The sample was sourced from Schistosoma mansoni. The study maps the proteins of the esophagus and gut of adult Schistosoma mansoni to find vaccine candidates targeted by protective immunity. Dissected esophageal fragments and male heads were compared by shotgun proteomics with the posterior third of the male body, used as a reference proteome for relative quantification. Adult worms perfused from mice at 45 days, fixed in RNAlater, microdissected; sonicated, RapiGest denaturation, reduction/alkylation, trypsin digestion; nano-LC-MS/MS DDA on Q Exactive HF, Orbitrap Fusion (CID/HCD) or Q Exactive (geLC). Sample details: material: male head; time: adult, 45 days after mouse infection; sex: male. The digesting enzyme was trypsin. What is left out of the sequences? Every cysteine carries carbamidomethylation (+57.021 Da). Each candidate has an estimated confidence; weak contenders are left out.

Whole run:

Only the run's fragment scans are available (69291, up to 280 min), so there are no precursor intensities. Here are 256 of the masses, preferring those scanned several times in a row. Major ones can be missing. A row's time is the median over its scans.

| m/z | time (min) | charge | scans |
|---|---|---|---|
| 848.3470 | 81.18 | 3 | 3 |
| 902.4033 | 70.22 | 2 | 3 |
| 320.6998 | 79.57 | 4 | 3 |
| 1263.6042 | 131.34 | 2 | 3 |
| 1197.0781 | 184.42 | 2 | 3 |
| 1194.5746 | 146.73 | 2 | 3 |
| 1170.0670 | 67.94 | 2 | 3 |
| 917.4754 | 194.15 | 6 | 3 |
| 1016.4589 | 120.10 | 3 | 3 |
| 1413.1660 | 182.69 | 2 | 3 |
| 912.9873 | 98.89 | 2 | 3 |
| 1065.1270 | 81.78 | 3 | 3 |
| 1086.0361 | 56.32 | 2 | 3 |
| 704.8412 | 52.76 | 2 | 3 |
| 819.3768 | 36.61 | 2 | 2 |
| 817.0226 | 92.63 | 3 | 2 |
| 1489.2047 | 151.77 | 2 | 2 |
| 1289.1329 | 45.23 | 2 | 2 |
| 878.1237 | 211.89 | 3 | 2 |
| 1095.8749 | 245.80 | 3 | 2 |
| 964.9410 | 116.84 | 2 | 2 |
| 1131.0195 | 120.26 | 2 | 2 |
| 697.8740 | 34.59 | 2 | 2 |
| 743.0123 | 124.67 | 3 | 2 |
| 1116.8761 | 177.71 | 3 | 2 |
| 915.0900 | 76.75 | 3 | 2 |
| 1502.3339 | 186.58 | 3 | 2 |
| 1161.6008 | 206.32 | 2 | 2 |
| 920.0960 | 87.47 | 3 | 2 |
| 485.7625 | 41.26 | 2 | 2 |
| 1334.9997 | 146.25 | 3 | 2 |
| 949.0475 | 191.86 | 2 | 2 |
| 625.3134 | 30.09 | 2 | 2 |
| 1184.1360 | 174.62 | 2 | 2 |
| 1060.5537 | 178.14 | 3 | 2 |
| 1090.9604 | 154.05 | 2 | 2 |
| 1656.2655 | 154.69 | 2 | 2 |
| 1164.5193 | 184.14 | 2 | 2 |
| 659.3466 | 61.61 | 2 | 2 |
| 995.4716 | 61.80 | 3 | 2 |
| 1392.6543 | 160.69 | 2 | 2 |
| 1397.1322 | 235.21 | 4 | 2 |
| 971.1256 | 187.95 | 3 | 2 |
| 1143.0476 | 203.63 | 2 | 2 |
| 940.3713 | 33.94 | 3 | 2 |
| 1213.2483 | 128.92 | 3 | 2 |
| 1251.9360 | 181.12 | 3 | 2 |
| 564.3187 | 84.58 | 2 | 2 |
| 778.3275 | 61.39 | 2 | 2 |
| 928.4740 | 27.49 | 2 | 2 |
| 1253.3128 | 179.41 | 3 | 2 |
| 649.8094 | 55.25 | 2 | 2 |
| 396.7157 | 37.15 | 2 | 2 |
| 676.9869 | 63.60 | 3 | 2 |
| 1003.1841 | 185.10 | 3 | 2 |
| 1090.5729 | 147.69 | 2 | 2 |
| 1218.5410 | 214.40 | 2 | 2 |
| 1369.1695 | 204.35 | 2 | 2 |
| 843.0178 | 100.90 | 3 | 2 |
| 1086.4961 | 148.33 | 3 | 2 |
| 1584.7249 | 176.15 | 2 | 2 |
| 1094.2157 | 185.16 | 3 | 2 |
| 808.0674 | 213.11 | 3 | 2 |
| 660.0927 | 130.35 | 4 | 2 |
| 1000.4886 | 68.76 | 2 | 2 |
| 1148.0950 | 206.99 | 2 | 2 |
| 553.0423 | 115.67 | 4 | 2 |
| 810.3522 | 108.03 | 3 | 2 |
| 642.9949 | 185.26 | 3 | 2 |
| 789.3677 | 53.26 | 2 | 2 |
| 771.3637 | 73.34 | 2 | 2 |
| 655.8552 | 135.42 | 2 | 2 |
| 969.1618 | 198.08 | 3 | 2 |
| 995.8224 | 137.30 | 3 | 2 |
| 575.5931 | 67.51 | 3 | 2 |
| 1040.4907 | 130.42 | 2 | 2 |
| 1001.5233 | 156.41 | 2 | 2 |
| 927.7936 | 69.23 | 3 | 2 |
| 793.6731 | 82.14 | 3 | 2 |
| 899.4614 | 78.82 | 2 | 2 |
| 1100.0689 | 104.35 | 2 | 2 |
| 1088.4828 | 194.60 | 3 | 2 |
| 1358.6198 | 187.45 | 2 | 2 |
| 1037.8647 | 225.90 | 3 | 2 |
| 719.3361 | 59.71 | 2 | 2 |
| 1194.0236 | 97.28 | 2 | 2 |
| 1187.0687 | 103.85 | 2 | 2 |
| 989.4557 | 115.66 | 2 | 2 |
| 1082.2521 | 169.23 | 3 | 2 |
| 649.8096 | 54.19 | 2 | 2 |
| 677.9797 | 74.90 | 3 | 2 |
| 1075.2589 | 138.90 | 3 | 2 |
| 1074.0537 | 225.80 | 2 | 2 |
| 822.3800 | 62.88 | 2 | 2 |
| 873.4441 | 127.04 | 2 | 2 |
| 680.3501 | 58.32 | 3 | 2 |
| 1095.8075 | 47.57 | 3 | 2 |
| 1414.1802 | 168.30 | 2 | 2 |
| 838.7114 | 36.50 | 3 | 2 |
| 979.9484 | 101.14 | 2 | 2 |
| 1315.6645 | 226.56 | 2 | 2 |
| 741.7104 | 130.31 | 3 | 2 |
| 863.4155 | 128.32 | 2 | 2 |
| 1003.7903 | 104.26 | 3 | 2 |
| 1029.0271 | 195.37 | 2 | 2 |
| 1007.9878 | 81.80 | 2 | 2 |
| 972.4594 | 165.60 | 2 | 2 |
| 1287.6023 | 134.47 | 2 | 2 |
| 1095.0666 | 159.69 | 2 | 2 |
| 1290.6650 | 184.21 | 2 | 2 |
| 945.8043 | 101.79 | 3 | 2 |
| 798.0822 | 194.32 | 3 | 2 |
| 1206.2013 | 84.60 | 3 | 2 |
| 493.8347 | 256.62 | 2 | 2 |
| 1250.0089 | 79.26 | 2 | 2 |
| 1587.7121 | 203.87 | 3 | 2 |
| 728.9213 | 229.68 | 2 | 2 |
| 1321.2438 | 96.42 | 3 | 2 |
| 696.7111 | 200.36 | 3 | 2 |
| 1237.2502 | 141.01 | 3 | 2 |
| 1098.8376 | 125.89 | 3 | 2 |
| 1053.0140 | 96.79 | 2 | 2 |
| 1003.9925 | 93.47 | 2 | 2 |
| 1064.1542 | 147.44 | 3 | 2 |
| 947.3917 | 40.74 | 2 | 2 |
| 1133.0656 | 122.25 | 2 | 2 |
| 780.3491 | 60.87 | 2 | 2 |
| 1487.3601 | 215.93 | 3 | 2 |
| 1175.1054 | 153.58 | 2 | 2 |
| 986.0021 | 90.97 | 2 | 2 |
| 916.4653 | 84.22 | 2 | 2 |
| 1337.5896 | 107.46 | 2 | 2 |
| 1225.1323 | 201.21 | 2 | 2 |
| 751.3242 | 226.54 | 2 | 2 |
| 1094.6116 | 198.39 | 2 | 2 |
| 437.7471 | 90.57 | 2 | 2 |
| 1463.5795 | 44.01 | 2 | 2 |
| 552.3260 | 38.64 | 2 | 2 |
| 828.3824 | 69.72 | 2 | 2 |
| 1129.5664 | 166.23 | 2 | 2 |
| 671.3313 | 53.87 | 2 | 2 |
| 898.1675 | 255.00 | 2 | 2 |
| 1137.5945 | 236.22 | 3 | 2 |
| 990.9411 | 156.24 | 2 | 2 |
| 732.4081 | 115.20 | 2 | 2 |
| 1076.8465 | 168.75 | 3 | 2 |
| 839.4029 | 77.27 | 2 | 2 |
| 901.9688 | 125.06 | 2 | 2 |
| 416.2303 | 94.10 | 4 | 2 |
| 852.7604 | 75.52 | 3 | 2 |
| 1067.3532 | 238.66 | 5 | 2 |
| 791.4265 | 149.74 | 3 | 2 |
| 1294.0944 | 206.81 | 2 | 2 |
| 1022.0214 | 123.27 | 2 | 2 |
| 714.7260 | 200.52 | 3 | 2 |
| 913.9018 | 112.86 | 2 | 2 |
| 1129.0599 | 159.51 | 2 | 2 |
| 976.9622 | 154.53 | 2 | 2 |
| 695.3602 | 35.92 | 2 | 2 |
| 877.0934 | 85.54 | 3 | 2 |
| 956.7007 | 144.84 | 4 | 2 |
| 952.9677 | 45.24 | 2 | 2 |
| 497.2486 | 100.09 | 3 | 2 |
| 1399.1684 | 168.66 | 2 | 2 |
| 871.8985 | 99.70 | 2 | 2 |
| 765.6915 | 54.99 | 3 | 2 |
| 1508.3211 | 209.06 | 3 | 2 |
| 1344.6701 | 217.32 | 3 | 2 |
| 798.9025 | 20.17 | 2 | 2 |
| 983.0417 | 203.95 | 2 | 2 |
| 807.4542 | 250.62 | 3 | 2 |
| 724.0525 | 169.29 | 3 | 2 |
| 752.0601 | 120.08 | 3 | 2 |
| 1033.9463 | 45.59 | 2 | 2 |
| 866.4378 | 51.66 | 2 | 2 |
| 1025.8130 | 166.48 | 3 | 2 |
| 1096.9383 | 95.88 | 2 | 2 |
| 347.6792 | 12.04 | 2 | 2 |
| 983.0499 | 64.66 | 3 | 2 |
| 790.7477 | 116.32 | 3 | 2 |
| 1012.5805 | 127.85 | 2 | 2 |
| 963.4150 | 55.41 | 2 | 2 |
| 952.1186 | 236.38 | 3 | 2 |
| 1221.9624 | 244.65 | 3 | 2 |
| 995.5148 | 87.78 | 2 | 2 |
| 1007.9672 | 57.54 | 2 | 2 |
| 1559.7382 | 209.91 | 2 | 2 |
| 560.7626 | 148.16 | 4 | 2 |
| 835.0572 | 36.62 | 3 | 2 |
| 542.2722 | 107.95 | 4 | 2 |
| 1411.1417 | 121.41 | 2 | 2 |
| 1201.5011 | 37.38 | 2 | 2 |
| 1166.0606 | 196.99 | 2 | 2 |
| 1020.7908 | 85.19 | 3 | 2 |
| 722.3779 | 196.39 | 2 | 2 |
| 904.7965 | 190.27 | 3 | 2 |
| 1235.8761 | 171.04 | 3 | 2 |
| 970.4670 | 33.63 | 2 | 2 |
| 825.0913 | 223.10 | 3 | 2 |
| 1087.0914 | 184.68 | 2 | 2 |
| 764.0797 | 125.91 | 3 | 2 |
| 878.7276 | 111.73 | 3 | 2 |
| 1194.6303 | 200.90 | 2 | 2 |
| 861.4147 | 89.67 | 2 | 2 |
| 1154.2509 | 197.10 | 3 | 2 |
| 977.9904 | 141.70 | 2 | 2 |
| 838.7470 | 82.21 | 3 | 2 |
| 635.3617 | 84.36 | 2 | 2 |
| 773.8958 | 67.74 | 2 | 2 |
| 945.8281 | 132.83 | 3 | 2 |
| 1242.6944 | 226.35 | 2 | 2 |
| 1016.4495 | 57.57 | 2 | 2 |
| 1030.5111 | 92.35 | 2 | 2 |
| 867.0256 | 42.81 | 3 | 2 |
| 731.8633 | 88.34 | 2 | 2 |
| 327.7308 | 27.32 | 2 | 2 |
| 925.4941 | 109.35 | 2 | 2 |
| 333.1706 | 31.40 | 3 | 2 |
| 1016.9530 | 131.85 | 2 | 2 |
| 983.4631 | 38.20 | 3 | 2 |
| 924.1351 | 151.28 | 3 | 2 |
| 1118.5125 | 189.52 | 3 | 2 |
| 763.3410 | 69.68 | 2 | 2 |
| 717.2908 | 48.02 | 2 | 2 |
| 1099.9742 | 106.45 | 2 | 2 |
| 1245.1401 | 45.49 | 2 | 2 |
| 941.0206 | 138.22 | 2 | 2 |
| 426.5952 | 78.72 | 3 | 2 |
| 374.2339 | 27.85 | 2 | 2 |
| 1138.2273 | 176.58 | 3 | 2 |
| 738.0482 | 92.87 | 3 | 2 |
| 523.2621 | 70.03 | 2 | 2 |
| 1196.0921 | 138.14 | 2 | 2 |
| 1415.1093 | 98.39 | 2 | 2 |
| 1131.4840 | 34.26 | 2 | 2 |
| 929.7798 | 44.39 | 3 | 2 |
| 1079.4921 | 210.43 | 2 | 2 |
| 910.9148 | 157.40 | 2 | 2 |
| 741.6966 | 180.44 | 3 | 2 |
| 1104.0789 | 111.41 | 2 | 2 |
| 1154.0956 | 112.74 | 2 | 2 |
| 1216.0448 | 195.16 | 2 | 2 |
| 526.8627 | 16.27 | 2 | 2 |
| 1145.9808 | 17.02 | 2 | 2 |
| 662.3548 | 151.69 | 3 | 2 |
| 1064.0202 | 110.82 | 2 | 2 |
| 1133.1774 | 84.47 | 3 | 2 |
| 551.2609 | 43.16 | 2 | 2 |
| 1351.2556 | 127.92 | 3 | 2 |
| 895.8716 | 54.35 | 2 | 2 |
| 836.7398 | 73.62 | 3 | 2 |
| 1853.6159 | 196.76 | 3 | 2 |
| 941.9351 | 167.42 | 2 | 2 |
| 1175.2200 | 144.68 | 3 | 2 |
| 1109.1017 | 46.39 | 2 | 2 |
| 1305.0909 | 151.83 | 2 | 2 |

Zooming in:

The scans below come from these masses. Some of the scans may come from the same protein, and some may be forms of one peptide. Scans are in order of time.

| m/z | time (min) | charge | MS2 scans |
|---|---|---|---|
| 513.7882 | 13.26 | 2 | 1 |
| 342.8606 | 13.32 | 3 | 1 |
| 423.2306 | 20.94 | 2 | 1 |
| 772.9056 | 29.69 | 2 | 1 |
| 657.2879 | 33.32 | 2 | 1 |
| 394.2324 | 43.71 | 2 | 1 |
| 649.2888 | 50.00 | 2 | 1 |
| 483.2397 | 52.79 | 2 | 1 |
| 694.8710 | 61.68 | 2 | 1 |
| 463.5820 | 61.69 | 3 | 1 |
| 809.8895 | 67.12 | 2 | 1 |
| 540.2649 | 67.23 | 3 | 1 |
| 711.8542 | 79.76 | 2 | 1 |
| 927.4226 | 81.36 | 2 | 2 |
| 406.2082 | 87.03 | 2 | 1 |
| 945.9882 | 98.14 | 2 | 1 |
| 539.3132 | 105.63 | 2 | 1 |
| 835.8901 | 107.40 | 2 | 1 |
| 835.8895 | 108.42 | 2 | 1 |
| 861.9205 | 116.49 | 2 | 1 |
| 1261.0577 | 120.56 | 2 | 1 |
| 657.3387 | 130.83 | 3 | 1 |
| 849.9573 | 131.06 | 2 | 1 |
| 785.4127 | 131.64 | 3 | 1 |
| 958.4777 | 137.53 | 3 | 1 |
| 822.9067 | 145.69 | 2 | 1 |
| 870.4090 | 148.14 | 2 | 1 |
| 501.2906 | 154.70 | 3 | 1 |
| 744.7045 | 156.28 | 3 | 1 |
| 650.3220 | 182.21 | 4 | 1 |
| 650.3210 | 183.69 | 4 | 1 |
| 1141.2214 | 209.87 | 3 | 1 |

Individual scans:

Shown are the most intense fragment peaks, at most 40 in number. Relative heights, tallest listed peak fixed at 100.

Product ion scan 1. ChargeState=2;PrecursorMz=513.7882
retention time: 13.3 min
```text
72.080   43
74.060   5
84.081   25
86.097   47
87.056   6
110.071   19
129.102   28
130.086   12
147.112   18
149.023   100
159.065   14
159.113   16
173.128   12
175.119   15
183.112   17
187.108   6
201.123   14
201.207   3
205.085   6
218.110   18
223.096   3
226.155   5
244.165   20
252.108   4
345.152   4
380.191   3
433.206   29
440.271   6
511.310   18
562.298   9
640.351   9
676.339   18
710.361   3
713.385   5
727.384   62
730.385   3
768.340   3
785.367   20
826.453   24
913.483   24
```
Proposed peptide: LSVSEAHKR [confident, 99%]
Identified fragments: 72.08 is V immonium; 84.08 is K-NH3 immonium; 86.10 is L/I immonium; 110.07 is H immonium; 159.11 is int SV-CO; 173.13 is a2+; 175.12 is y1+; 183.11 is b2-H2O+; 187.11 is int SV; 201.12 is b2+; 440.27 is y3+; 511.31 is y4+; 640.35 is y5+; 710.36 is y6-NH3+; 727.38 is y6+; 826.45 is y7+; 913.48 is y8+

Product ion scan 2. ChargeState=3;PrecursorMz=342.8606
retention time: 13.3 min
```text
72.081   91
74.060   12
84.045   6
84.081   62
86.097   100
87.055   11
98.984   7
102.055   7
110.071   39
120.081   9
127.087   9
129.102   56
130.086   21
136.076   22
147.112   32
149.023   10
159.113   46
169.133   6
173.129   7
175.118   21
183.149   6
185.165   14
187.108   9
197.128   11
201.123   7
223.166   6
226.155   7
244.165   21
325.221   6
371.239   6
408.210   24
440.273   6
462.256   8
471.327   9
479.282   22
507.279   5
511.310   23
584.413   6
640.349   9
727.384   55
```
The same neutral mass as scan 1, in a different charge state and at about the same time. Recurring here: scan 1's b2+, y1+, y3+, y4+, y5+ and y6+.
Proposed peptide: LSVSEAHKR [confident, 99%]
Identified fragments: 72.08 is V immonium; 84.05 is E-H2O immonium; 84.08 is K-NH3 immonium; 86.10 is L/I immonium; 102.06 is E immonium; 110.07 is H immonium; 159.11 is int SV-CO; 173.13 is a2+; 175.12 is y1+; 187.11 is int SV; 201.12 is b2+; 440.27 is y3+; 511.31 is y4+; 640.35 is y5+; 727.38 is y6+

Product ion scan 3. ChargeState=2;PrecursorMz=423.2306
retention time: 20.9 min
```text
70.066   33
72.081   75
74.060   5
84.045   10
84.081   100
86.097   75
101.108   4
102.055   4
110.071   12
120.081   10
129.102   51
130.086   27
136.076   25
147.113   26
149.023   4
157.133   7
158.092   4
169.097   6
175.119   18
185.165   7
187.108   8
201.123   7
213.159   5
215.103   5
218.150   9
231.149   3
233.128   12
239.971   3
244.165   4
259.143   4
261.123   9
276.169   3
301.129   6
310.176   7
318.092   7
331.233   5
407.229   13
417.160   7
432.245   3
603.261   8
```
Proposed peptide: YHLPSTK [fairly confident, 95%]
Identified fragments: 70.07 is P immonium; 74.06 is T immonium; 84.08 is K-NH3 immonium; 86.10 is L/I immonium; 101.11 is K immonium; 110.07 is H immonium; 129.10 is y1-H2O+; 130.09 is y1-NH3+; 136.08 is Y immonium; 147.11 is y1+; 301.13 is b2+; 432.25 is y4+

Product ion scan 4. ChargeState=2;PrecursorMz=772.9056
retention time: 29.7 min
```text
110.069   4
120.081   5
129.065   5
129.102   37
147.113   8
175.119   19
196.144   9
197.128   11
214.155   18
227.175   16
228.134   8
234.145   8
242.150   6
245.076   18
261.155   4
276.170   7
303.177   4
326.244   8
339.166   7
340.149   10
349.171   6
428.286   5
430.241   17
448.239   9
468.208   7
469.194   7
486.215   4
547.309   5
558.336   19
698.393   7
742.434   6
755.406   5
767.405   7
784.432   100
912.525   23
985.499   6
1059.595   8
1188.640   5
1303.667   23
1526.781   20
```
Proposed peptide: QIDEFKPEKPASR [confident, 99%]
Identified fragments: 120.08 is F immonium; 175.12 is y1+; 214.16 is a2+; 242.15 is b2+; 245.08 is int DE; 276.17 is int FK; 339.17 is b3-H2O+; 340.15 is b3-NH3+; 430.24 is y4+; 468.21 is b4-H2O+; 469.19 is b4-NH3+; 486.22 is b4+; 558.34 is y5+; 767.41 is y7-NH3+; 784.43 is y7+; 912.53 is y8+; 1059.60 is y9+; 1188.64 is y10+; 1303.67 is y11+

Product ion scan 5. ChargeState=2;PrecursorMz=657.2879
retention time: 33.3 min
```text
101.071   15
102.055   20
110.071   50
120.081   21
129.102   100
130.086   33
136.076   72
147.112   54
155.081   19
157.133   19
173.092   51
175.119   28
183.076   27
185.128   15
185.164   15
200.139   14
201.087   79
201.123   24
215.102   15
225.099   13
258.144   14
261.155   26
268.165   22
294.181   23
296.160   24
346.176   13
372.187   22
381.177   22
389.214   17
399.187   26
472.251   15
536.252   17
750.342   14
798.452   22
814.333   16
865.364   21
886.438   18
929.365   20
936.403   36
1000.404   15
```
Proposed peptide: EAIADYDM[+15.9949]QNK [confident, 99%]
Identified fragments: 101.07 is Q immonium; 102.06 is a1+; 129.10 is y1-H2O+; 130.09 is y1-NH3+; 136.08 is Y immonium; 147.11 is y1+; 157.13 is int AI-CO; 173.09 is a2+; 183.08 is b2-H2O+; 185.13 is int AI; 201.09 is b2+; 261.16 is y2+; 296.16 is b3-H2O+; 372.19 is y3-NH3+; 389.21 is y3+; 472.25 is y4-CH4SO+; 536.25 is y4+; 750.34 is y6-CH4SO+; 814.33 is y6+; 865.36 is y7-CH4SO+; 929.37 is y7+; 936.40 is y8-CH4SO+; 1000.40 is y8+

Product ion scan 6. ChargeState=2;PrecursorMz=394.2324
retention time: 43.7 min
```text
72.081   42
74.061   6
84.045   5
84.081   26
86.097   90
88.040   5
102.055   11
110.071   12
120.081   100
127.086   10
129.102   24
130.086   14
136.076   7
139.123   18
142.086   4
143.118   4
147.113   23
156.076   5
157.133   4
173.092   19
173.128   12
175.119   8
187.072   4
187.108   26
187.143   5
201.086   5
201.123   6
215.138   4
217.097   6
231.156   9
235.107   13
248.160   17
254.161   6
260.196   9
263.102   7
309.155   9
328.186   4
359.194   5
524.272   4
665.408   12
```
Proposed peptide: AEIDVLK [tentative, 55%] / GEEIVLK [doubtful, 35%]
Identified fragments (best match): 72.08 is V immonium; 84.05 is E-H2O immonium; 84.08 is K-NH3 immonium; 86.10 is L/I immonium; 88.04 is D immonium; 102.06 is E immonium; 129.10 is y1-H2O+; 130.09 is y1-NH3+; 147.11 is y1+; 173.09 is a2+; 201.09 is b2+; 260.20 is y2+; 328.19 is int IDV

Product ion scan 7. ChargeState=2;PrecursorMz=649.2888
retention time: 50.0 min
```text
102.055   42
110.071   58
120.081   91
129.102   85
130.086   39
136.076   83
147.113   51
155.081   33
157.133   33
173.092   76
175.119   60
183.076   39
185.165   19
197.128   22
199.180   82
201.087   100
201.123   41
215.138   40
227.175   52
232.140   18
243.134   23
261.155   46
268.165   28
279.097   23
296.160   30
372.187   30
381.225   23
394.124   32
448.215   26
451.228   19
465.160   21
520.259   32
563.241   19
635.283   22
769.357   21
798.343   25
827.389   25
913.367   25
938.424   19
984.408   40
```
Against scan 5, this peptide measures about 16.00 Da lighter. Recurring here: that scan's b2+, y1+ and y2+. Shifted by that mass: scan 5's y4+ to 520.26, y6+ to 798.34, y7+ to 913.37, y8+ to 984.41.
Proposed peptide: EAIADYDMQNK [confident, 99%]
Identified fragments: 102.06 is a1+; 129.10 is y1-H2O+; 130.09 is y1-NH3+; 136.08 is Y immonium; 147.11 is y1+; 173.09 is a2+; 183.08 is b2-H2O+; 201.09 is b2+; 261.16 is y2+; 279.10 is int DY; 296.16 is b3-H2O+; 372.19 is y3-NH3+; 394.12 is int DYD; 465.16 is int ADYD; 520.26 is y4+; 635.28 is y5+; 798.34 is y6+; 913.37 is y7+; 984.41 is y8+

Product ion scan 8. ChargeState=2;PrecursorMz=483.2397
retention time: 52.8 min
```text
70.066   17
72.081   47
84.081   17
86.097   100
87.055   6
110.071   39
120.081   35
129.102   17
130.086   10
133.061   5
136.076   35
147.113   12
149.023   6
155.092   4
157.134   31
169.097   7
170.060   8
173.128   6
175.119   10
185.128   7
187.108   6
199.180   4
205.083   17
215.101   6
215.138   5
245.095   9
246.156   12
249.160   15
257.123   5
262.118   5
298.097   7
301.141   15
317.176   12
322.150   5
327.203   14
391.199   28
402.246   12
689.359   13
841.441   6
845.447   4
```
Proposed peptide: HCFLNFK [tentative, 45%]
Identified fragments: 84.08 is K-NH3 immonium; 86.10 is L/I immonium; 87.06 is N immonium; 110.07 is H immonium; 120.08 is F immonium; 129.10 is y1-H2O+; 130.09 is y1-NH3+; 147.11 is y1+; 298.10 is b2+; 391.20 is y3-NH3+

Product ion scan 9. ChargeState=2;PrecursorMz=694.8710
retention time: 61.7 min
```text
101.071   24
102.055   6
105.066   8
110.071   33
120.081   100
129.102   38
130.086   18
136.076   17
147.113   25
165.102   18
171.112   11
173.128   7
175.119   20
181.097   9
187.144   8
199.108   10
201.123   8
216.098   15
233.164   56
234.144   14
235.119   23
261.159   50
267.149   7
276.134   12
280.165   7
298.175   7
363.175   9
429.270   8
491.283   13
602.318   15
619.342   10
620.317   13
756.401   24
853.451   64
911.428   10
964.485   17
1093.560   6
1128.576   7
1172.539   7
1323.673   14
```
Proposed peptide: LFFQPHQSGLSK [confident, 99%]
Identified fragments: 101.07 is Q immonium; 110.07 is H immonium; 120.08 is F immonium; 129.10 is y1-H2O+; 130.09 is y1-NH3+; 147.11 is y1+; 171.11 is int GL; 173.13 is int LS-CO; 201.12 is int LS; 216.10 is int QS; 233.16 is a2+; 234.14 is y2+; 235.12 is int PH; 261.16 is b2+; 276.13 is int FQ; 363.18 is int QPH; 491.28 is y5+; 602.32 is y6-NH3+; 619.34 is y6+; 620.32 is int PHQSGL; 756.40 is y7+; 853.45 is y8+; 964.49 is y9-NH3+; 1128.58 is y10+

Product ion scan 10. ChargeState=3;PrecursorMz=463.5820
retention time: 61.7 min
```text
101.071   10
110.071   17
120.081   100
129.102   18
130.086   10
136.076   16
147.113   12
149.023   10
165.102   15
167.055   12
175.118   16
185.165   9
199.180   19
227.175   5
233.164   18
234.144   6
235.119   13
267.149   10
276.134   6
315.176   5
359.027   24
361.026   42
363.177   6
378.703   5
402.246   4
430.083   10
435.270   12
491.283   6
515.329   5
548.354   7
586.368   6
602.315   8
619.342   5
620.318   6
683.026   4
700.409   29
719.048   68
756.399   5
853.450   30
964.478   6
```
Same neutral mass as scan 9, in a different charge state and at about the same time. Shared peaks include that scan's y1+, y2+, y5+, y6+, y7+ and y8+.
Proposed peptide: LFFQPHQSGLSK [confident, 99%]
Identified fragments: 101.07 is Q immonium; 110.07 is H immonium; 120.08 is F immonium; 129.10 is y1-H2O+; 130.09 is y1-NH3+; 147.11 is y1+; 233.16 is a2+; 234.14 is y2+; 363.18 is int QPH; 378.70 is y7++; 491.28 is y5+; 602.32 is y6-NH3+; 619.34 is y6+; 620.32 is int PHQSGL; 756.40 is y7+; 853.45 is y8+; 964.48 is y9-NH3+

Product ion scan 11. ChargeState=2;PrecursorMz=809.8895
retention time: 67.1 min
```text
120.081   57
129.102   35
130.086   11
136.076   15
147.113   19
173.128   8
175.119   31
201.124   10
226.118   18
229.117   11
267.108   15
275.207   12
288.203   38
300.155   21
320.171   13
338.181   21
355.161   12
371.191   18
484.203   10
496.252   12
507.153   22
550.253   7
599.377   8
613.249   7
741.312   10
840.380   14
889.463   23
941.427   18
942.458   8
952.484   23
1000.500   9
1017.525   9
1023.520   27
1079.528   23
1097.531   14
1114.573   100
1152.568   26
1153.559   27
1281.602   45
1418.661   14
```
Proposed peptide: SLHEEASQFSQSLR [fairly confident, 90%]
Identified fragments: 120.08 is F immonium; 173.13 is a2+; 175.12 is y1+; 201.12 is b2+; 288.20 is y2+; 320.17 is b3-H2O+; 338.18 is b3+; 952.48 is y8+; 1023.52 is y9+; 1152.57 is y10+; 1281.60 is y11+; 1418.66 is y12+

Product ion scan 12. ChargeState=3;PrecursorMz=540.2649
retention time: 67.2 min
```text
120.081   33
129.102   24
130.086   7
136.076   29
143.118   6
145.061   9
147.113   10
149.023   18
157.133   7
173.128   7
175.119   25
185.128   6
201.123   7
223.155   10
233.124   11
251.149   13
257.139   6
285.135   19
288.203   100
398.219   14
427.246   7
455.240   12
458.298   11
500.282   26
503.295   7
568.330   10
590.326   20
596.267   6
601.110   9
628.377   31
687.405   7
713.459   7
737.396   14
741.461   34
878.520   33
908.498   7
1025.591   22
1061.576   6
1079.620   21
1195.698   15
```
The same neutral mass as scan 11, in a different charge state and at about the same time. Recurring here: that scan's b2+, y1+ and y2+.
Proposed peptide: SLHEEASQFSQSLR [confident, 99%]
Identified fragments: 120.08 is F immonium; 173.13 is a2+; 175.12 is y1+; 201.12 is b2+; 288.20 is y2+; 503.30 is y4+; 590.33 is y5+; 596.27 is b5+; 737.40 is y6+

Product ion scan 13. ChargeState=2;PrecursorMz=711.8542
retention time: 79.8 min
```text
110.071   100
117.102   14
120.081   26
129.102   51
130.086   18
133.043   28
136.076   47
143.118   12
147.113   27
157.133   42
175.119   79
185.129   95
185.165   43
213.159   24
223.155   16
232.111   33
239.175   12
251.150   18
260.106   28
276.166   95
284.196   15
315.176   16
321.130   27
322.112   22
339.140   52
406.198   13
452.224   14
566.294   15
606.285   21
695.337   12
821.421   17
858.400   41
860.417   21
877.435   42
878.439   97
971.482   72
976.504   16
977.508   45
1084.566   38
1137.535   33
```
Proposed peptide: SNHLIYEIYDR [confident, 99%]
Identified fragments: 110.07 is H immonium; 136.08 is Y immonium; 175.12 is y1+; 321.13 is b3-H2O+; 322.11 is b3-NH3+; 339.14 is b3+; 406.20 is int IYE; 452.22 is b4+; 566.29 is y4+; 695.34 is y5+; 858.40 is y6+; 971.48 is y7+; 1084.57 is y8+

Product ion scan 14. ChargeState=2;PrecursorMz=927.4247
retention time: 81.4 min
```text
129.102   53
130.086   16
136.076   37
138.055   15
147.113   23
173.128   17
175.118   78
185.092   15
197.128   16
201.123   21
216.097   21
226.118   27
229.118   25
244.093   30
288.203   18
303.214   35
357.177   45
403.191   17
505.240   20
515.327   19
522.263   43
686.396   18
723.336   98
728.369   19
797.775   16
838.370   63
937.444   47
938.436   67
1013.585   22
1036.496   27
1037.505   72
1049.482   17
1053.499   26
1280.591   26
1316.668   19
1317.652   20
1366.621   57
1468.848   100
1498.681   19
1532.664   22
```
Proposed peptide: IDQMSNEVVDSNPYSR [confident, 99%]
Identified fragments: 136.08 is Y immonium; 175.12 is y1+; 201.12 is a2+; 216.10 is int DQ-CO; 229.12 is b2+; 244.09 is int DQ; 357.18 is b3+; 505.24 is y4-NH3+; 522.26 is y4+; 723.34 is y6+; 838.37 is y7+; 937.44 is y8+; 1036.50 is y9+; 1366.62 is y12+

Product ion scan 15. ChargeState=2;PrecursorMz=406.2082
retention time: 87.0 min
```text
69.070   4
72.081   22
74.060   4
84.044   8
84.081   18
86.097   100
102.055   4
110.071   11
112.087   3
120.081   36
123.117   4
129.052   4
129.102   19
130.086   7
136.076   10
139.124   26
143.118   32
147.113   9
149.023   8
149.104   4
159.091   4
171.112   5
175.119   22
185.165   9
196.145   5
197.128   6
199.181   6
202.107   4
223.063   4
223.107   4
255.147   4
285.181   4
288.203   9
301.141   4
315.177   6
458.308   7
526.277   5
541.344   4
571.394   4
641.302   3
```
Proposed peptide: GIDFFGR [fairly confident, 90%]
Identified fragments: 86.10 is L/I immonium; 112.09 is R-NH3 immonium; 120.08 is F immonium; 143.12 is a2+; 171.11 is b2+; 175.12 is y1+; 526.28 is y4+; 641.30 is y5+

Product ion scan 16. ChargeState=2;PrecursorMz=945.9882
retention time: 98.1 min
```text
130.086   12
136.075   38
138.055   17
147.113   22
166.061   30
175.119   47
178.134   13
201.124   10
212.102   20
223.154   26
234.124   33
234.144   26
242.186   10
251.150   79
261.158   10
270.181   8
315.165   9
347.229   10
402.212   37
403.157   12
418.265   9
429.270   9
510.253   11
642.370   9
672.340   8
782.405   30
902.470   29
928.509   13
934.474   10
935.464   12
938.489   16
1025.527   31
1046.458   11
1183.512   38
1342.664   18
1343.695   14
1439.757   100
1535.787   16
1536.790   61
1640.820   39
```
Proposed peptide: LHPNSGFLSGVGSGYAISK [fairly confident, 90%]
Identified fragments: 130.09 is y1-NH3+; 136.08 is Y immonium; 147.11 is y1+; 223.15 is a2+; 234.14 is y2+; 251.15 is b2+; 347.23 is y3+; 418.27 is y4+; 782.41 is y8+; 935.46 is b9-H2O+; 938.49 is y10+; 1025.53 is y11+; 1640.82 is y17+

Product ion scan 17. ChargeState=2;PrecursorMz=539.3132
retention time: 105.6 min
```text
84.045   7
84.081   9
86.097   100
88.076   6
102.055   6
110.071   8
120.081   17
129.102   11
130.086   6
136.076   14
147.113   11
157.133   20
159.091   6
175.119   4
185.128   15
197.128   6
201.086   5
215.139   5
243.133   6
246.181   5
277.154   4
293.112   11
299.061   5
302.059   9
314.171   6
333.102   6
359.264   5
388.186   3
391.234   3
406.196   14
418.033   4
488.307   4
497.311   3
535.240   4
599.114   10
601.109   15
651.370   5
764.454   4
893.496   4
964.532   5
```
Proposed peptide: IAELYELVK [confident, 99%]
Identified fragments: 84.05 is E-H2O immonium; 84.08 is K-NH3 immonium; 86.10 is L/I immonium; 102.06 is E immonium; 129.10 is y1-H2O+; 130.09 is y1-NH3+; 136.08 is Y immonium; 147.11 is y1+; 157.13 is a2+; 185.13 is b2+; 201.09 is int AE; 215.14 is int EL-CO; 243.13 is int EL; 246.18 is y2+; 277.15 is int LY; 293.11 is int YE; 314.17 is b3+; 359.26 is y3+; 388.19 is int ELY-H2O; 406.20 is int ELY; 488.31 is y4+; 535.24 is int ELYE; 651.37 is y5+; 764.45 is y6+; 893.50 is y7+; 964.53 is y8+

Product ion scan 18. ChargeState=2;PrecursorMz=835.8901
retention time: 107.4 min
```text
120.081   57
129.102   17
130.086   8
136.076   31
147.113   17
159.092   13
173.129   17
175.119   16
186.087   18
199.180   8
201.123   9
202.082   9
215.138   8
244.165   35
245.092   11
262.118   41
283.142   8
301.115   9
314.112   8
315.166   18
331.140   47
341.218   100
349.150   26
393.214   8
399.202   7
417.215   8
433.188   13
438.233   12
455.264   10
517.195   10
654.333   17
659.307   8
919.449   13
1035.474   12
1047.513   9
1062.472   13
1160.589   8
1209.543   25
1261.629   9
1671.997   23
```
Proposed peptide: FNSIFGEEEYNPPK [confident, 99%]
Identified fragments: 120.08 is F immonium; 129.10 is y1-H2O+; 130.09 is y1-NH3+; 136.08 is Y immonium; 147.11 is y1+; 173.13 is int SI-CO; 201.12 is int SI; 202.08 is int NS; 244.17 is y2+; 245.09 is b2-NH3+; 262.12 is b2+; 315.17 is int NSI; 331.14 is b3-H2O+; 341.22 is y3+; 349.15 is b3+; 438.23 is y4-NH3+; 455.26 is y4+; 1062.47 is y9+; 1209.54 is y10+

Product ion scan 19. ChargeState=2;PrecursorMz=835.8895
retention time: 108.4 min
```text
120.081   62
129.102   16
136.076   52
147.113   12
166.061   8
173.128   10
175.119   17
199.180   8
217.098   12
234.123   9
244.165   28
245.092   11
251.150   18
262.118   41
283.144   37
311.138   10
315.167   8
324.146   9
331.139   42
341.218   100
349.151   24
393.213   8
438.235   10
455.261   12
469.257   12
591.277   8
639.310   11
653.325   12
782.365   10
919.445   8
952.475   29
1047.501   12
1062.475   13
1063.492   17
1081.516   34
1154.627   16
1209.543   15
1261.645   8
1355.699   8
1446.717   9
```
The same precursor as scan 18. Recurring here: scan 18's b2+, b3+, y1+, y2+, y3+, y4+, y9+ and y10+.
Proposed peptide: FNSIFGEEEYNPPK [confident, 99%]
Identified fragments: 120.08 is F immonium; 129.10 is y1-H2O+; 136.08 is Y immonium; 147.11 is y1+; 234.12 is a2+; 244.17 is y2+; 245.09 is b2-NH3+; 262.12 is b2+; 315.17 is int NSI; 331.14 is b3-H2O+; 341.22 is y3+; 349.15 is b3+; 438.24 is y4-NH3+; 455.26 is y4+; 1062.48 is y9+; 1209.54 is y10+

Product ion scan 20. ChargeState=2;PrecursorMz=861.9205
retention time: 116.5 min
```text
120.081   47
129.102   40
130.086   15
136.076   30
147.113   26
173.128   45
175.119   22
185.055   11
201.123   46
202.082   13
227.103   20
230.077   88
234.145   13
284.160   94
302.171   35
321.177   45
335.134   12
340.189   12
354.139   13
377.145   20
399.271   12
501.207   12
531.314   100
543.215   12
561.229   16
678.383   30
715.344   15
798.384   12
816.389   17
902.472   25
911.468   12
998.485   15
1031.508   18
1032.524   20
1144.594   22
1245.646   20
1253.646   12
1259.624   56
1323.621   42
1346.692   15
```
Proposed peptide: DNFTTIESHFPISSK [confident, 99%]
Identified fragments: 120.08 is F immonium; 129.10 is y1-H2O+; 130.09 is y1-NH3+; 147.11 is y1+; 173.13 is int IS-CO; 201.12 is int IS; 202.08 is a2+; 230.08 is b2+; 234.15 is y2+; 321.18 is y3+; 354.14 is int ESH; 377.15 is b3+; 501.21 is int ESHF; 531.31 is y5+; 561.23 is b5-H2O+; 678.38 is y6+; 902.47 is y8+; 1031.51 is y9+; 1144.59 is y10+; 1245.65 is y11+; 1346.69 is y12+

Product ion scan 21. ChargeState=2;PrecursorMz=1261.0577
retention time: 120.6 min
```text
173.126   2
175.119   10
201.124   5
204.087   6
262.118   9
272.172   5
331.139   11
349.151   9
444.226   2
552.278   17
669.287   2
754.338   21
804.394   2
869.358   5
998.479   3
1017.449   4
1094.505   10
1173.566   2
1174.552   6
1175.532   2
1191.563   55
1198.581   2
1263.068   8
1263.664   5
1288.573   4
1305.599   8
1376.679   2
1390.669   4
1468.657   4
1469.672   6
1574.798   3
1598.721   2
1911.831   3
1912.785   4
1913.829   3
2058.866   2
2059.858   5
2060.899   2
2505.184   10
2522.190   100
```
Compared with scan 18, the neutral mass is about 850.34 Da heavier. Shared peaks include that scan's b2+ and b3+. Moved by the same mass: scan 18's y2+ to 1094.51 (y9+ here), y3+ to 1191.56 (y10+ here), y4+ to 1305.60 (y11+ here), y9+ to 1912.79 (y16+ here), y10+ to 2059.86 (y17+ here).
Proposed peptide: FNSIFGEEEYNPPKDSDFTER [confident, 99%]
Identified fragments: 173.13 is int SI-CO; 175.12 is y1+; 201.12 is int SI; 262.12 is b2+; 331.14 is b3-H2O+; 349.15 is b3+; 444.23 is b4-H2O+; 552.28 is y4+; 754.34 is y6+; 869.36 is y7+; 1094.51 is y9+; 1173.57 is y10-H2O+; 1174.55 is y10-NH3+; 1191.56 is y10+; 1288.57 is y11-NH3+; 1305.60 is y11+; 1468.66 is y12+; 1469.67 is y12+ M+1; 1912.79 is y16+; 2059.86 is y17+

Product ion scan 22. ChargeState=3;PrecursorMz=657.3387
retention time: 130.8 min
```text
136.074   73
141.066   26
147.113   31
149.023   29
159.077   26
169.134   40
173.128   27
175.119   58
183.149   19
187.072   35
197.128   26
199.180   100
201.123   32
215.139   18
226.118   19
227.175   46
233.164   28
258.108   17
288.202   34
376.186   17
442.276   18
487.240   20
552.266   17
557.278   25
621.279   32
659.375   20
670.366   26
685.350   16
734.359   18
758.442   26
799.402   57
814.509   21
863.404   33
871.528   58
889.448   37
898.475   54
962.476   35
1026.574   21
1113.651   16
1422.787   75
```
Proposed peptide: LILFDYDKVELANM[+15.9949]NR [fairly confident, 90%]
Identified fragments: 136.07 is Y immonium; 175.12 is y1+; 199.18 is a2+; 227.18 is b2+; 376.19 is int LFD; 557.28 is y5-CH4SO+; 621.28 is y5+; 670.37 is y6-CH4SO+; 734.36 is y6+; 799.40 is y7-CH4SO+; 863.40 is y7+; 889.45 is b15-H2O++; 898.48 is y8-CH4SO+; 962.48 is y8+; 1026.57 is y9-CH4SO+

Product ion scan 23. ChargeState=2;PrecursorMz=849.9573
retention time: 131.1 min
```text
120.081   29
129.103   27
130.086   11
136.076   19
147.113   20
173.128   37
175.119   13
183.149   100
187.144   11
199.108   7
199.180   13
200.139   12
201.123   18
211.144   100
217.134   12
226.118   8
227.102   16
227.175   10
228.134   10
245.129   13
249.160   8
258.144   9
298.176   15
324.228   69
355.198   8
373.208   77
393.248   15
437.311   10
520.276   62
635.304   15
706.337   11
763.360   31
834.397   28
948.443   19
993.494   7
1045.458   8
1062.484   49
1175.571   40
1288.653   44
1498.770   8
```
Proposed peptide: SIPILINNAGADFPEK [confident, 99%]
Identified fragments: 120.08 is F immonium; 129.10 is y1-H2O+; 130.09 is y1-NH3+; 147.11 is y1+; 173.13 is a2+; 183.15 is int IP-CO; 199.11 is int PE-CO; 199.18 is int IL-CO; 200.14 is int IN-CO; 201.12 is b2+; 211.14 is int IP; 217.13 is int FP-CO; 227.10 is int PE; 227.18 is int IL; 228.13 is int IN; 245.13 is int FP; 258.14 is y2-H2O+; 298.18 is b3+; 324.23 is int IPI; 355.20 is y3-H2O+; 373.21 is y3+; 393.25 is b4-H2O+; 437.31 is int IPIL; 520.28 is y4+; 635.30 is y5+; 706.34 is y6+; 763.36 is y7+; 834.40 is y8+; 948.44 is y9+; 1045.46 is y10-NH3+; 1062.48 is y10+; 1175.57 is y11+; 1288.65 is y12+

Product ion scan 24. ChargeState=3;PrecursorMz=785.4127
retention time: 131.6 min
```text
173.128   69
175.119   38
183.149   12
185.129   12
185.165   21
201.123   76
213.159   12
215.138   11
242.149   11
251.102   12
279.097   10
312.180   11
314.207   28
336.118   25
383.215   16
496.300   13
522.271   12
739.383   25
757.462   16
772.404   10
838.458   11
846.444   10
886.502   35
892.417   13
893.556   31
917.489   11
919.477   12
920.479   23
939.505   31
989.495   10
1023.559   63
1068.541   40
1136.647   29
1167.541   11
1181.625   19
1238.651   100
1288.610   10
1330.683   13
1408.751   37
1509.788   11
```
Proposed peptide: TVIVTGCNTGIGLETVNELAHR [confident, 99%]
Identified fragments: 173.13 is a2+; 175.12 is y1+; 185.13 is int LA; 185.17 is int VI-CO; 201.12 is b2+; 213.16 is int VI; 312.18 is y2+; 314.21 is b3+; 383.22 is y3+; 496.30 is y4+; 739.38 is y6+; 838.46 is y7+; 939.51 is y8+; 1068.54 is y9+; 1181.63 is y10+; 1238.65 is y11+; 1408.75 is y13+; 1509.79 is y14+

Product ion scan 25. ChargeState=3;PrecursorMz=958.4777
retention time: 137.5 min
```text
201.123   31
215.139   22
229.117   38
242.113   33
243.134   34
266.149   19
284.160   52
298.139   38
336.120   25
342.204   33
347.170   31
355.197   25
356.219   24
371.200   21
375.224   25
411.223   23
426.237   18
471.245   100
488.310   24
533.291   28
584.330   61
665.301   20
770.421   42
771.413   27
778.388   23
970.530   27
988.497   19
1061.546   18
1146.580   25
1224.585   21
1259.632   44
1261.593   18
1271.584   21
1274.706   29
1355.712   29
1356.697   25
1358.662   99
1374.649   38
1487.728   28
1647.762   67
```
Proposed peptide: LSTINPAELSTVCLDSSDTVGQTLHSK [fairly confident, 90%]
Identified fragments: 201.12 is b2+; 284.16 is b3-H2O+; 298.14 is int PAE; 371.20 is y3+; 411.22 is int PAEL; 426.24 is y8-H2O++; 770.42 is y7+; 970.53 is y9+; 1259.63 is y12+; 1374.65 is y13+; 1487.73 is y14+; 1647.76 is y15+

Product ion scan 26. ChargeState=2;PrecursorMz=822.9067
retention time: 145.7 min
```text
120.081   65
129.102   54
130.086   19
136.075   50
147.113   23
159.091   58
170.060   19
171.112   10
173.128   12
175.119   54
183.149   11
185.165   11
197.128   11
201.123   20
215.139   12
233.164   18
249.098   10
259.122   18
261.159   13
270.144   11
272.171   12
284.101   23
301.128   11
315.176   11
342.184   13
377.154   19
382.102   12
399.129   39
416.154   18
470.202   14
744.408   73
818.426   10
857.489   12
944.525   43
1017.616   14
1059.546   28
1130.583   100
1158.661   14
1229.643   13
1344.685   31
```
Proposed peptide: WNDVADSLPMIVER [confident, 99%]
Identified fragments: 159.09 is W immonium; 171.11 is int VA; 173.13 is int SL-CO; 175.12 is y1+; 201.12 is int SL; 284.10 is b2-NH3+; 301.13 is b2+; 342.18 is int LPM; 399.13 is b3-NH3+; 416.15 is b3+; 744.41 is y6+; 857.49 is y7+; 944.53 is y8+; 1059.55 is y9+; 1130.58 is y10+; 1229.64 is y11+; 1344.69 is y12+

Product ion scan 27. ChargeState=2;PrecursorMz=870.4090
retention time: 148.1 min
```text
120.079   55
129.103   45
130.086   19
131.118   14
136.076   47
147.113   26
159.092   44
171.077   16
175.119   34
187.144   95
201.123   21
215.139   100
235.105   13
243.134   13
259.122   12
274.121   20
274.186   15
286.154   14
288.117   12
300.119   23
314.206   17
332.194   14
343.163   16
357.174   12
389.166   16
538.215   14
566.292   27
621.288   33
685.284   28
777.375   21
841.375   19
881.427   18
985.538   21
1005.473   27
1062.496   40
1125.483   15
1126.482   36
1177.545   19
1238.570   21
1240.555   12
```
Proposed peptide: TSEALIDEWESFGQK [confident, 99%]
Identified fragments: 120.08 is F immonium; 129.10 is y1-H2O+; 130.09 is y1-NH3+; 147.11 is y1+; 159.09 is W immonium; 171.08 is b2-H2O+; 288.12 is int SEA; 300.12 is b3-H2O+; 332.19 is y3+; 389.17 is b4+; 566.29 is y5+; 1125.48 is y9+; 1238.57 is y10+

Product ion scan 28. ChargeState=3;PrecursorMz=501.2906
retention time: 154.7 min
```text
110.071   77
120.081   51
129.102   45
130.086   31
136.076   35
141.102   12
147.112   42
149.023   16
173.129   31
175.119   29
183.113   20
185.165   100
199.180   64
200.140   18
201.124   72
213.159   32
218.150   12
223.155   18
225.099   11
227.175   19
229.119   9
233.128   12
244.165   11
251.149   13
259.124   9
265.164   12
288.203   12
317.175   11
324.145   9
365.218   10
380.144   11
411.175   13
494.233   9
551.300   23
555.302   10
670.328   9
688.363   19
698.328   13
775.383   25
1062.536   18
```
Proposed peptide: VIILSSLSHWFAK selected as M+1 [confident, 99%]
Identified fragments: 110.07 is H immonium; 120.08 is F immonium; 129.10 is y1-H2O+; 130.09 is y1-NH3+; 147.11 is y1+; 183.11 is y3++; 185.17 is a2+; 199.18 is int II-CO; 200.14 is y2-H2O+; 201.12 is y2-NH3+; 213.16 is b2+; 218.15 is y2+; 225.10 is int SH; 227.18 is int II; 324.15 is int HW; 365.22 is y3+; 411.18 is int SHW; 551.30 is y4+; 688.36 is y5+; 775.38 is y6+; 1062.54 is y9+

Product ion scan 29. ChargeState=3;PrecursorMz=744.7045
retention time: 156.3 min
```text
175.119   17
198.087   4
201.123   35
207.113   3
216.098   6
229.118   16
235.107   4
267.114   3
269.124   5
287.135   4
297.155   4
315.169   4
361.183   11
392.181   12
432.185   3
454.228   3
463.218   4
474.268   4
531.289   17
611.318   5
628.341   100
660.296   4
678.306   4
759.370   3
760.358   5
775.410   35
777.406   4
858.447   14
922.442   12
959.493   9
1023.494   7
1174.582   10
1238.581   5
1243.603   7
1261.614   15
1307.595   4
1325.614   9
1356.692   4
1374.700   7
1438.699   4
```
Proposed peptide: none found

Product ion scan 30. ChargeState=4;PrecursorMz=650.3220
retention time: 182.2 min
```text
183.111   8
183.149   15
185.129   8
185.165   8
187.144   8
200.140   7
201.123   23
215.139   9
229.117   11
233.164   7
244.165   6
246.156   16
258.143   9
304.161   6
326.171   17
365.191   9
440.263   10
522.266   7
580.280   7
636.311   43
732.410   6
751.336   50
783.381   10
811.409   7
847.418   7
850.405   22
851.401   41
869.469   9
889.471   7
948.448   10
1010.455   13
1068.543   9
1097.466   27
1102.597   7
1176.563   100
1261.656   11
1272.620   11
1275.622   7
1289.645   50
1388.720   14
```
Proposed peptide: HGGLKDENPIDLVLSCVDNFEAR [confident, 99%]
Identified fragments: 183.11 is int LS-H2O; 201.12 is int LS; 229.12 is int ID; 246.16 is y2+; 326.17 is int PID; 365.19 is b4+; 522.27 is y4+; 636.31 is y5+; 751.34 is y6+; 850.41 is y7+; 851.40 is b8+; 948.45 is b9+; 1097.47 is y9+; 1176.56 is b11+; 1261.66 is a12+; 1272.62 is b12-NH3+; 1289.65 is b12+; 1388.72 is b13+

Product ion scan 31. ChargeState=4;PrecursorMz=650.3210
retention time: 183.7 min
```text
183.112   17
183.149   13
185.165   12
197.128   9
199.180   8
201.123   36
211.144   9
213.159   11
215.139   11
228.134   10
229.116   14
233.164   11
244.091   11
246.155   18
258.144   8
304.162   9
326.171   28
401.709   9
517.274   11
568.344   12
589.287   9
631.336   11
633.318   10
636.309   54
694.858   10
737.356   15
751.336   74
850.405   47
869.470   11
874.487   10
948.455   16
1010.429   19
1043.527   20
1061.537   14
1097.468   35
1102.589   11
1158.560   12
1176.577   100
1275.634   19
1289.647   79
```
The same precursor as scan 30. The peaks in common include scan 30's b9+, b12+, y2+, y5+, y6+, y7+ and y9+.
Proposed peptide: HGGLKDENPIDLVLSCVDNFEAR [confident, 99%]
Identified fragments: 183.11 is int LS-H2O; 183.15 is int PI-CO; 185.17 is int LV-CO; 201.12 is int LS; 211.14 is int PI; 213.16 is int LV; 228.13 is int GGL; 229.12 is int ID; 244.09 is int EN; 246.16 is y2+; 326.17 is int PID; 636.31 is y5+; 694.86 is b13++; 737.36 is b7+; 751.34 is y6+; 850.41 is y7+; 948.46 is b9+; 1010.43 is y8+; 1043.53 is b10-H2O+; 1061.54 is b10+; 1097.47 is y9+; 1158.56 is b11-H2O+; 1289.65 is b12+

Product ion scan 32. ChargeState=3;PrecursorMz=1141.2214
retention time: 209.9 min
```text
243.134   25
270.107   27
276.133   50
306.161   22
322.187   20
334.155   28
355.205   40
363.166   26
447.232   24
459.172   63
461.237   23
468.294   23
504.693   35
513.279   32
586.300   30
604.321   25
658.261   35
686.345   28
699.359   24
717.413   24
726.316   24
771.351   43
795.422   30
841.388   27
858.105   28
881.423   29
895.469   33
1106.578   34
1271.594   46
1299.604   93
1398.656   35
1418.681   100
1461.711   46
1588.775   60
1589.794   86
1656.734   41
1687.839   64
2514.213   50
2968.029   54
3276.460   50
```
Proposed peptide: unidentified

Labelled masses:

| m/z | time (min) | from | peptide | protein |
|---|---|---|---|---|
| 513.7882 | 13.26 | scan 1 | LSVSEAHKR | Putative dynactin subunit (A0A3Q0KGS9) |
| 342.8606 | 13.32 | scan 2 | LSVSEAHKR | Putative dynactin subunit (A0A3Q0KGS9) |
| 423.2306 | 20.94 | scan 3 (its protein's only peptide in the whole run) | YHLPSTK | ATP-dependent RNA helicase (G4VHA2) (rests on one peptide) |
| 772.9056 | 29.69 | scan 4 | QIDEFKPEKPASR | Putative dynactin subunit (A0A3Q0KGS9) |
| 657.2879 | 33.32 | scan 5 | EAIADYDM[+15.9949]QNK | Putative dynactin subunit (A0A3Q0KGS9) |
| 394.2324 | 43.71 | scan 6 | AEIDVLK (uncertain) | Ubiquitin-like modifier-activating enzyme 5 (G4VPP3), if the peptide is right |
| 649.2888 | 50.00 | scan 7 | EAIADYDMQNK | Putative dynactin subunit (A0A3Q0KGS9) |
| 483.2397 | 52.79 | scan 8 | HCFLNFK (only a guess) | MEG-8 family (G4VLP3), if the peptide is right |
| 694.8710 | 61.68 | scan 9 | LFFQPHQSGLSK | Ubiquitin-like modifier-activating enzyme 5 (G4VPP3) |
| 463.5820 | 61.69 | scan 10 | LFFQPHQSGLSK | Ubiquitin-like modifier-activating enzyme 5 (G4VPP3) |
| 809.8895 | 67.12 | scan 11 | SLHEEASQFSQSLR | Putative dynactin subunit (A0A3Q0KGS9) |
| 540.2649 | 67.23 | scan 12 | SLHEEASQFSQSLR | Putative dynactin subunit (A0A3Q0KGS9) |
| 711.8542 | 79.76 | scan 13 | SNHLIYEIYDR | Putative dynactin subunit (A0A3Q0KGS9) |
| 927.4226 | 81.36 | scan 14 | IDQMSNEVVDSNPYSR | Ubiquitin-like modifier-activating enzyme 5 (G4VPP3) |
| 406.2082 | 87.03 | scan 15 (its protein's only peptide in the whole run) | GIDFFGR | Mitogen-activated protein kinase kinase kinase kinase (A0A3Q0KBU0) (rests on one peptide) |
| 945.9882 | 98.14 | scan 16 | LHPNSGFLSGVGSGYAISK | Retinol dehydrogenase 12 (A0A5K4F5X6) |
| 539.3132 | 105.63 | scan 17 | IAELYELVK | Putative dynactin subunit (A0A3Q0KGS9) |
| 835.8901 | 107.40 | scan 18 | FNSIFGEEEYNPPK | MEG-8 family (G4VLP3) |
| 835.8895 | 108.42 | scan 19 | FNSIFGEEEYNPPK | MEG-8 family (G4VLP3) |
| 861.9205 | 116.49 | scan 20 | DNFTTIESHFPISSK | Putative dynactin subunit (A0A3Q0KGS9) |
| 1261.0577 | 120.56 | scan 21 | FNSIFGEEEYNPPKDSDFTER | MEG-8 family (G4VLP3) |
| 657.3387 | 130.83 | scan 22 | LILFDYDKVELANM[+15.9949]NR | Ubiquitin-like modifier-activating enzyme 5 (G4VPP3) |
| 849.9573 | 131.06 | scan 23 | SIPILINNAGADFPEK | Retinol dehydrogenase 12 (A0A5K4F5X6) |
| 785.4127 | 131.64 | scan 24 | TVIVTGCNTGIGLETVNELAHR | Retinol dehydrogenase 12 (A0A5K4F5X6) |
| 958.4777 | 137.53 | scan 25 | LSTINPAELSTVCLDSSDTVGQTLHSK | Putative dynactin subunit (A0A3Q0KGS9) |
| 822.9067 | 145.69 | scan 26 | WNDVADSLPMIVER | Putative dynactin subunit (A0A3Q0KGS9) |
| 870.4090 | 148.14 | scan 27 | TSEALIDEWESFGQK | Retinol dehydrogenase 12 (A0A5K4F5X6) |
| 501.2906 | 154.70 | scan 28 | VIILSSLSHWFAK selected as M+1 | Retinol dehydrogenase 12 (A0A5K4F5X6) |
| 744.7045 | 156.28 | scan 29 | unlabelled | - |
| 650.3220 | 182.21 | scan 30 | HGGLKDENPIDLVLSCVDNFEAR | Ubiquitin-like modifier-activating enzyme 5 (G4VPP3) |
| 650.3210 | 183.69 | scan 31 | HGGLKDENPIDLVLSCVDNFEAR | Ubiquitin-like modifier-activating enzyme 5 (G4VPP3) |
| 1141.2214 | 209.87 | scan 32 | unlabelled | - |

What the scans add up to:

- Scans 1, 2, 4, 5, 7, 11, 12, 13, 17, 20, 25 and 26: 9 peptides of Putative dynactin subunit (A0A3Q0KGS9). These scans cover residues 51-59, 149-175, 179-191, 196-206, 293-312, 314-327, 333-346 and 382-396 of its 396 residues.
- Scans 9, 10, 14, 22, 30 and 31: 4 peptides of Ubiquitin-like modifier-activating enzyme 5 (G4VPP3). These scans cover residues 44-59, 104-131 and 170-192 of its 436 residues. Scan 6 may belong here too.
- Scans 16, 23, 24, 27 and 28: 5 peptides of Retinol dehydrogenase 12 (A0A5K4F5X6). These scans cover residues 49-70, 138-153, 192-223 and 324-338 of its 338 residues.
- Scans 18, 19 and 21: 2 peptides of MEG-8 family (G4VLP3). These scans cover residues 99-119 of its 140 residues. Scan 8 may belong here too.